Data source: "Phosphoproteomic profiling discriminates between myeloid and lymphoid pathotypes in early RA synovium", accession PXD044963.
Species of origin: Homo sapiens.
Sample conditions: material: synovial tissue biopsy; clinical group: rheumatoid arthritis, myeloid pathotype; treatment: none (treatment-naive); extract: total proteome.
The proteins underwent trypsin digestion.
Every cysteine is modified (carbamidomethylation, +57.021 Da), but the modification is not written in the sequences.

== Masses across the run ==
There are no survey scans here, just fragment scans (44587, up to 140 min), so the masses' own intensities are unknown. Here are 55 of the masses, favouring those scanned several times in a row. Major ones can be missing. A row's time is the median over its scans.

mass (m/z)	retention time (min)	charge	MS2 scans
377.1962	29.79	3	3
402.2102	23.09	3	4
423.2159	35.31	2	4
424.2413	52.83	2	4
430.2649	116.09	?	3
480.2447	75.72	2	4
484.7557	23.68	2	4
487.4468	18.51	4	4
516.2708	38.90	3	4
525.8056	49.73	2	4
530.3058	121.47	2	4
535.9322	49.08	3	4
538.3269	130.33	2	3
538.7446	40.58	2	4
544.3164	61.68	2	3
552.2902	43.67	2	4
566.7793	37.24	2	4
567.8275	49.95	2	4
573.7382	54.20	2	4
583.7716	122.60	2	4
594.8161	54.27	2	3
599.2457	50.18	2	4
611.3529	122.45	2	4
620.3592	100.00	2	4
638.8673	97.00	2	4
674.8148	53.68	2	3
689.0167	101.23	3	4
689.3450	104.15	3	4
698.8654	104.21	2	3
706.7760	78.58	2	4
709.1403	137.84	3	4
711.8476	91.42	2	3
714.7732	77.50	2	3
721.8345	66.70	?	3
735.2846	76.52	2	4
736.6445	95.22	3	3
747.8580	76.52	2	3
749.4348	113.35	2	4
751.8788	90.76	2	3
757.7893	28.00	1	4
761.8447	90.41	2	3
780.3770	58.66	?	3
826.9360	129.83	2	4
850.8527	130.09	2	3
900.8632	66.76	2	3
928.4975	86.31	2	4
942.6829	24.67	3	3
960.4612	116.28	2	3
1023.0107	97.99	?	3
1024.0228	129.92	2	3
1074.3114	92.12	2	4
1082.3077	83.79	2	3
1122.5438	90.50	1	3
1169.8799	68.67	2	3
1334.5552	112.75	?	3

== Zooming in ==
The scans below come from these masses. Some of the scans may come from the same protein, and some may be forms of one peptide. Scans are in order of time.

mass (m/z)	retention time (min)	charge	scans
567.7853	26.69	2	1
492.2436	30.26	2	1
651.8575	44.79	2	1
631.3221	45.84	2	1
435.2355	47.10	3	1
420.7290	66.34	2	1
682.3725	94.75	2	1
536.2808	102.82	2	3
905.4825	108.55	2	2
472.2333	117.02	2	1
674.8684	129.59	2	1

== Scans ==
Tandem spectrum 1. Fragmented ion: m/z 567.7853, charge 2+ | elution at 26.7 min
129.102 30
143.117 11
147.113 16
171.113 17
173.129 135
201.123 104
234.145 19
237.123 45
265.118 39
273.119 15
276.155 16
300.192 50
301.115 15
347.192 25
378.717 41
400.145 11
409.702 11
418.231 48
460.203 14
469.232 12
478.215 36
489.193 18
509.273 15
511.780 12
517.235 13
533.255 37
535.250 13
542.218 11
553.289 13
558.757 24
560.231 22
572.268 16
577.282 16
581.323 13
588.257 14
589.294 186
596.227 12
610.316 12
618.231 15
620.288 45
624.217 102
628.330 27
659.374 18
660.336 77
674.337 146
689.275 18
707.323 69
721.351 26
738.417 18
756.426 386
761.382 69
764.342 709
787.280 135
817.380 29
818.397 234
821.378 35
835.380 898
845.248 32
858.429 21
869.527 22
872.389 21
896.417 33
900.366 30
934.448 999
Top hit: TVVAGSSDAAQ[+0.9840]K
Conf.: secure, 99%
Assignments: 129.102 = y1-H2O, 143.117 = VA-CO internal, 147.113 = y1, 171.113 = VA internal, 173.129 = a2, 201.123 = b2, 276.155 = y2, 300.192 = b3, 347.192 = y3, 418.231 = y4, 533.255 = y5, 620.288 = y6, 707.323 = y7, 764.342 = y8, 835.380 = y9, 934.448 = y10

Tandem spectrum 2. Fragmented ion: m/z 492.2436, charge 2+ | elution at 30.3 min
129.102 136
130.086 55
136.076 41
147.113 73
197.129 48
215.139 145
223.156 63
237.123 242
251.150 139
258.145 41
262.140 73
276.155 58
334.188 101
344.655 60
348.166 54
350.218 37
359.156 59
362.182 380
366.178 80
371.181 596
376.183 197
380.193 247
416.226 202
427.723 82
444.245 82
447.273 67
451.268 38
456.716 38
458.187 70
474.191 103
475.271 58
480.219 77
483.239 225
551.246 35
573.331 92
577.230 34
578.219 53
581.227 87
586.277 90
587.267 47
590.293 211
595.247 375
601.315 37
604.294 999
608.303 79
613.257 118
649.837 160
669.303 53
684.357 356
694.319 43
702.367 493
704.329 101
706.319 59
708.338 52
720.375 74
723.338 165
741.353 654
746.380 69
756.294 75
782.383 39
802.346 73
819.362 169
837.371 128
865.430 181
Top hit: ELHLDNN[+0.9840]K
Conf.: secure, 99%
Assignments: 129.102 = y1-H2O, 130.086 = y1-NH3, 147.113 = y1, 215.139 = a2, 223.156 = LH-CO internal, 251.150 = LH internal, 262.140 = y2, 359.156 = y3-NH3, 362.182 = b3-H2O, 366.178 = HLD internal, 371.181 = y6++, 376.183 = y3, 380.193 = b3, 427.723 = y7++, 458.187 = LDNN[+0.9840] internal, 475.271 = b4-H2O, 480.219 = HLDN internal, 483.239 = precursor-H2O++, 586.277 = y5-H2O, 587.267 = y5-NH3, 590.293 = b5-H2O, 604.294 = y5, 608.303 = b5, 723.338 = y6-H2O, 741.353 = y6, 819.362 = b7-H2O, 837.371 = b7

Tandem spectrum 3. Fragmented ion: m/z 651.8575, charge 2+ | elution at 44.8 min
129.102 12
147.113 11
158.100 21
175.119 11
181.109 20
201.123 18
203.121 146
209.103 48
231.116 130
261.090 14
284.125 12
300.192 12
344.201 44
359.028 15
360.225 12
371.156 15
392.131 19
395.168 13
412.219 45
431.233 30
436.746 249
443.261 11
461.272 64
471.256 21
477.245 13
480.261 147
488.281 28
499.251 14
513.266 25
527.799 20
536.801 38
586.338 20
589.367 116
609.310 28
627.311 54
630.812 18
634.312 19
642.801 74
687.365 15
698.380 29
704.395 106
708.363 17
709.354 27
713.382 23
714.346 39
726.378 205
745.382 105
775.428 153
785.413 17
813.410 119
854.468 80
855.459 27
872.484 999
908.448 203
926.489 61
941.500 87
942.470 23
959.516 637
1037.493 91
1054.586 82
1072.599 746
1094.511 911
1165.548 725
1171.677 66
Top hit: MVLSPADKTNVK
Conf.: secure, 99%
Assignments: 129.102 = y1-H2O, 147.113 = y1, 201.123 = LS internal, 203.121 = a2, 231.116 = b2, 284.125 = PAD internal, 300.192 = VLS internal, 344.201 = b3, 360.225 = y3, 371.156 = SPAD internal, 412.219 = PADK internal, 431.233 = b4, 436.746 = y8++, 443.261 = y4-H2O, 461.272 = y4, 471.256 = y9-H2O++, 480.261 = y9++, 513.266 = PADKT internal, 527.799 = y10-H2O++, 536.801 = y10++, 586.338 = y11++, 589.367 = y5, 627.311 = PADKTN internal, 687.365 = y6-NH3, 704.395 = y6, 714.346 = b7, 775.428 = y7, 854.468 = y8-H2O, 855.459 = y8-NH3, 872.484 = y8, 941.500 = y9-H2O, 959.516 = y9, 1054.586 = y10-H2O, 1072.599 = y10, 1171.677 = y11

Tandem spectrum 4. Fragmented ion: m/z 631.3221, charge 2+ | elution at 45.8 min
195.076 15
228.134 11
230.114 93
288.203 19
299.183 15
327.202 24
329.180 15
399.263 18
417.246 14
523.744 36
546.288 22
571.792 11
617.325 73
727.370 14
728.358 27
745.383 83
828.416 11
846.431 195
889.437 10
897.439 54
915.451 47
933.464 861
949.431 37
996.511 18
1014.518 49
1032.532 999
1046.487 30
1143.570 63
Top hit: TQVSTQAEQ[+0.9840]LR
Conf.: secure, 99%
Assignments: 228.134 = QV internal, 230.114 = b2, 288.203 = y2, 329.180 = b3, 417.246 = y3, 546.288 = y4, 571.792 = y10-H2O++, 617.325 = y5, 727.370 = y6-H2O, 728.358 = y6-NH3, 745.383 = y6, 828.416 = y7-H2O, 846.431 = y7, 915.451 = y8-H2O, 933.464 = y8, 1014.518 = y9-H2O, 1032.532 = y9, 1143.570 = y10-NH3

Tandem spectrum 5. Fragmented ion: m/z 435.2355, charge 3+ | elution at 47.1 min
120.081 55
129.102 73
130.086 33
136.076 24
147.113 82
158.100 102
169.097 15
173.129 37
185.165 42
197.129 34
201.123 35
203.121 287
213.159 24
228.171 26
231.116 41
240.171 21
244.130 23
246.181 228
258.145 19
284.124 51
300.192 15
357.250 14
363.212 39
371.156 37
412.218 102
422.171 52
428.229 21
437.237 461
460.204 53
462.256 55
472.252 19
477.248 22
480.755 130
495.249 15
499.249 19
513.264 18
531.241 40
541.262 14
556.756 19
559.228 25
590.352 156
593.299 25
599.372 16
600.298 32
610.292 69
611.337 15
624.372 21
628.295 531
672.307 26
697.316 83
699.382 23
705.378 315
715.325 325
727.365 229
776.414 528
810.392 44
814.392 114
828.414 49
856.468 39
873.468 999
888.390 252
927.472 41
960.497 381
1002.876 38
Compared with scan 3, the neutral mass is about 0.98 Da heavier. Shared peaks include that scan's b2 and y1. Shifted by that mass: that scan's y4 to 462.256, y5 to 590.352, y6 to 705.378, y7 to 776.414, y8 to 873.468.
Top hit: MVLSPADKTN[+0.9840]VK
Conf.: secure, 99%
Assignments: 129.102 = y1-H2O, 130.086 = y1-NH3, 147.113 = y1, 169.097 = PA internal, 173.129 = LS-CO internal, 185.165 = VL-CO internal, 201.123 = LS internal, 203.121 = a2, 213.159 = VL internal, 228.171 = y2-H2O, 231.116 = b2, 244.130 = DK internal, 246.181 = y2, 284.124 = PAD internal, 300.192 = VLS internal, 371.156 = SPAD internal, 412.218 = PADK internal, 428.229 = y8-H2O++, 437.237 = y8++, 460.204 = DKTN[+0.9840] internal, 462.256 = y4, 472.252 = b9++, 480.755 = y9++, 513.264 = PADKT internal, 590.352 = y5, 628.295 = PADKTN[+0.9840] internal, 705.378 = y6, 776.414 = y7, 873.468 = y8, 960.497 = y9

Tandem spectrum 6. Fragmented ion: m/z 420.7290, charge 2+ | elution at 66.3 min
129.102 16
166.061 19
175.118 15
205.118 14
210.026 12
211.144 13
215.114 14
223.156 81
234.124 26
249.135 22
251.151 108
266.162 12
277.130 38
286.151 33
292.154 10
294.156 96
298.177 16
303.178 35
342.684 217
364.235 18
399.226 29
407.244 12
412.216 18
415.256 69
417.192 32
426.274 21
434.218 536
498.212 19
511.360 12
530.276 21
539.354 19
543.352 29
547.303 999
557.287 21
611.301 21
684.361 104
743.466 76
Top hit: [+43.0058]-LHIMAGR
Conf.: probable, 90%
Assignments: 129.102 = a1, 175.118 = y1, 215.114 = y2-NH3, 223.156 = HI-CO internal, 251.151 = HI internal, 266.162 = a2, 286.151 = y3-NH3, 294.156 = b2, 303.178 = y3, 342.684 = y6++, 407.244 = b3, 412.216 = precursor-NH3++, 417.192 = y4-NH3, 434.218 = y4, 530.276 = y5-NH3, 547.303 = y5, 684.361 = y6

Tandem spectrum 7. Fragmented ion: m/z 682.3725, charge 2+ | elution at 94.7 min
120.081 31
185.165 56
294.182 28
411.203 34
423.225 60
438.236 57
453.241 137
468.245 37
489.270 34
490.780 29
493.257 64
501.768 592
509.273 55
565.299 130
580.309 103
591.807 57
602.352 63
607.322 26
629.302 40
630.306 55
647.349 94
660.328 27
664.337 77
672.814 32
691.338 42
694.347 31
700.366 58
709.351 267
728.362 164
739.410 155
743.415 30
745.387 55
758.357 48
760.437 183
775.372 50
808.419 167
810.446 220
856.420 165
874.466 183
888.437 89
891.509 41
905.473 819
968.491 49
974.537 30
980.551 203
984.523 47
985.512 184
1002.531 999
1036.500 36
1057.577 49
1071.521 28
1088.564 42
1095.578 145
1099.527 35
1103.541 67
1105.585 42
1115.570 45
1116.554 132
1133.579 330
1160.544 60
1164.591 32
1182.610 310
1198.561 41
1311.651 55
Top hit: KVTFNGLNQMIV
Conf.: favoured, 65%
Assignments: 120.081 = immonium F, 493.257 = b9-NH3++, 501.768 = b9++, 647.349 = b6, 700.366 = y6-NH3, 743.415 = b7-NH3, 760.437 = b7, 874.466 = b8, 974.537 = a9, 984.523 = b9-H2O, 985.512 = b9-NH3, 1002.531 = b9, 1115.570 = b10-H2O, 1116.554 = b10-NH3, 1133.579 = b10

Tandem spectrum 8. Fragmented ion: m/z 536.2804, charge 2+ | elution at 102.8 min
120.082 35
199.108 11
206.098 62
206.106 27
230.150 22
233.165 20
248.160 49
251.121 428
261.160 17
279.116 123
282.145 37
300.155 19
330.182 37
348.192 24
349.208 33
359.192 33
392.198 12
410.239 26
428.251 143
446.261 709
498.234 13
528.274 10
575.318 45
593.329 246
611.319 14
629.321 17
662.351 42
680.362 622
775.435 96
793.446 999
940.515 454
Top hit: MFLSFPTTK
Conf.: secure, 99%
Assignments: 120.082 = immonium F, 199.108 = PT internal, 230.150 = y2-H2O, 233.165 = FL-CO internal, 248.160 = y2, 251.121 = a2, 261.160 = FL internal, 279.116 = b2, 282.145 = PTT-H2O internal, 300.155 = PTT internal, 330.182 = FLS-H2O internal, 348.192 = FLS internal, 349.208 = y3, 392.198 = b3, 428.251 = y4-H2O, 446.261 = y4, 575.318 = y5-H2O, 593.329 = y5, 662.351 = y6-H2O, 680.362 = y6, 775.435 = y7-H2O, 793.446 = y7, 940.515 = y8

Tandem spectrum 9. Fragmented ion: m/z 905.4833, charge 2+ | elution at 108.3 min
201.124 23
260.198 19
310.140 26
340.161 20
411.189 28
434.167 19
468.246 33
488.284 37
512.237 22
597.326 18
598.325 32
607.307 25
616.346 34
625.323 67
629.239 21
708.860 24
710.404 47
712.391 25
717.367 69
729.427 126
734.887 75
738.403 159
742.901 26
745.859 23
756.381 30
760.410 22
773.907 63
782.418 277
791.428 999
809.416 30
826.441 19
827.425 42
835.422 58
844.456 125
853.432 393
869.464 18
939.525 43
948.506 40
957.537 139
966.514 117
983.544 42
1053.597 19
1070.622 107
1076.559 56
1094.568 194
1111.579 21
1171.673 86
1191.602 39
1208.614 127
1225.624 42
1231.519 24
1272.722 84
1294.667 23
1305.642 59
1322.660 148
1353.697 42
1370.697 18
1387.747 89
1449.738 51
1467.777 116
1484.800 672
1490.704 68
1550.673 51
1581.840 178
Top hit: DLPPDTTLLDLQNNKI
Conf.: secure, 99%
Assignments: 201.124 = a2, 260.198 = y2, 310.140 = PPD internal, 411.189 = PPDT internal, 488.284 = y4, 512.237 = PPDTT internal, 616.346 = y5, 625.323 = PPDTTL internal, 729.427 = y6, 742.901 = y13++, 782.418 = y14-H2O++, 791.428 = y14++, 826.441 = y7-H2O, 827.425 = y7-NH3, 835.422 = b8-H2O, 844.456 = y7, 853.432 = b8, 939.525 = y8-H2O, 948.506 = b9-H2O, 957.537 = y8, 966.514 = b9, 1053.597 = y9-NH3, 1070.622 = y9, 1171.673 = y10, 1272.722 = y11, 1387.747 = y12, 1467.777 = y13-NH3, 1484.800 = y13, 1581.840 = y14

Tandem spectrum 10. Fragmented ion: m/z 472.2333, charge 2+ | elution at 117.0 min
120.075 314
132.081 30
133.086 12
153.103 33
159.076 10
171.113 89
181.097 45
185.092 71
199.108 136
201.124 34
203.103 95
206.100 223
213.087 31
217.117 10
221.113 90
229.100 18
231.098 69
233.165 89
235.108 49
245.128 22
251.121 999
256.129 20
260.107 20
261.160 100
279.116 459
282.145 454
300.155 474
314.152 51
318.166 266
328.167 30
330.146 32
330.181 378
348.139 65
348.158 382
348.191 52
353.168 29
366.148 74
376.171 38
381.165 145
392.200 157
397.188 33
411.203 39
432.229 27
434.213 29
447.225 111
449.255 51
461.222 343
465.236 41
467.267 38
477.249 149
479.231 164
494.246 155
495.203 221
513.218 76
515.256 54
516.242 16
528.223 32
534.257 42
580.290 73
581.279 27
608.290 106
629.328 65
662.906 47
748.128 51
Against scan 8, the neutral mass is about 128.09 Da lighter. Shared peaks include scan 8's b2 and b3. Moved by the same mass: that scan's y3 to 221.113 (y2 here), y4 to 318.166 (y3 here), y5 to 465.236 (y4 here).
Top hit: MFLSFPTT
Conf.: secure, 99%
Assignments: 171.113 = PT-CO internal, 181.097 = PT-H2O internal, 199.108 = PT internal, 201.124 = LS internal, 203.103 = y2-H2O, 221.113 = y2, 233.165 = FL-CO internal, 235.108 = SF internal, 245.128 = FP internal, 251.121 = a2, 261.160 = FL internal, 279.116 = b2, 300.155 = y3-H2O, 318.166 = y3, 330.181 = FLS-H2O internal, 348.191 = FLS internal, 392.200 = b3, 447.225 = y4-H2O, 461.222 = b4-H2O, 465.236 = y4, 479.231 = b4, 534.257 = y5-H2O, 608.290 = b5-H2O

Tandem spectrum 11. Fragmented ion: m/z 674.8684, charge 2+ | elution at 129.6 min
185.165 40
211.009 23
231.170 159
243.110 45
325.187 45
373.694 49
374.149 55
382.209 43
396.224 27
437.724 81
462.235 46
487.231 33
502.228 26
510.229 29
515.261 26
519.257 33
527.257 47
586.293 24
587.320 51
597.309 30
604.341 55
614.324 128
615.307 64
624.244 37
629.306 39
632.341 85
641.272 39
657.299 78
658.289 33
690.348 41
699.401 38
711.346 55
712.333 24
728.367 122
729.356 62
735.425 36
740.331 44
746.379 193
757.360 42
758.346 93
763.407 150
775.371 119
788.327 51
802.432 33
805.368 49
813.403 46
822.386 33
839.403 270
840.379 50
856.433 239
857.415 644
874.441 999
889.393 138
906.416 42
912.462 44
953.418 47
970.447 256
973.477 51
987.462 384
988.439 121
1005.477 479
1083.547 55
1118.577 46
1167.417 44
Top hit: VTFNGLNQMIVI
Conf.: secure, 99%
Assignments: 231.170 = y2, 243.110 = NQ internal, 374.149 = NQM internal, 462.235 = b4, 487.231 = LNQM internal, 502.228 = b5-NH3, 519.257 = b5, 604.341 = a6, 614.324 = b6-H2O, 615.307 = b6-NH3, 632.341 = b6, 728.367 = b7-H2O, 729.356 = b7-NH3, 746.379 = b7, 856.433 = b8-H2O, 857.415 = b8-NH3, 874.441 = b8, 987.462 = b9-H2O, 1005.477 = b9, 1118.577 = b10

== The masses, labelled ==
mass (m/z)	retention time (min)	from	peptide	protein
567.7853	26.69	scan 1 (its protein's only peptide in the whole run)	TVVAGSSDAAQ[+0.9840]K	DDAH2 (rests on one peptide)
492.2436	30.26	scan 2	ELHLDNN[+0.9840]K	DCN (or a close relative)
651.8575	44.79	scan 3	MVLSPADKTNVK	HBA1 (or a close relative)
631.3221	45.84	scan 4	TQVSTQAEQ[+0.9840]LR	APOA4
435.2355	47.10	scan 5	MVLSPADKTN[+0.9840]VK	HBA1 (or a close relative)
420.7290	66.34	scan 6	[+43.0058]-LHIMAGR	HPX (or a close relative)
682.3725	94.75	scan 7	KVTFNGLNQMIV (uncertain)	DCN, if the peptide is right
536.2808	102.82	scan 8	MFLSFPTTK	HBA1 (or a close relative)
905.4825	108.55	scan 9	DLPPDTTLLDLQNNKI	DCN
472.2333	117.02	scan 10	MFLSFPTT	HBA1 (or a close relative)
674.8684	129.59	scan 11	VTFNGLNQMIVI	DCN

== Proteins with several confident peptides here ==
- Scans 2, 9 and 11: 3 peptides of Decorin (DCN, P07585). These scans cover residues 78-93, 168-179 and 273-280 of its 359 residues. 1 of the peptides could also come from a close relative. Scan 7 may belong here too.
- Scans 3, 5, 8 and 10: 3 peptides of Hemoglobin subunit alpha (HBA1, P69905). These scans cover residues 1-12 and 33-41 of its 142 residues.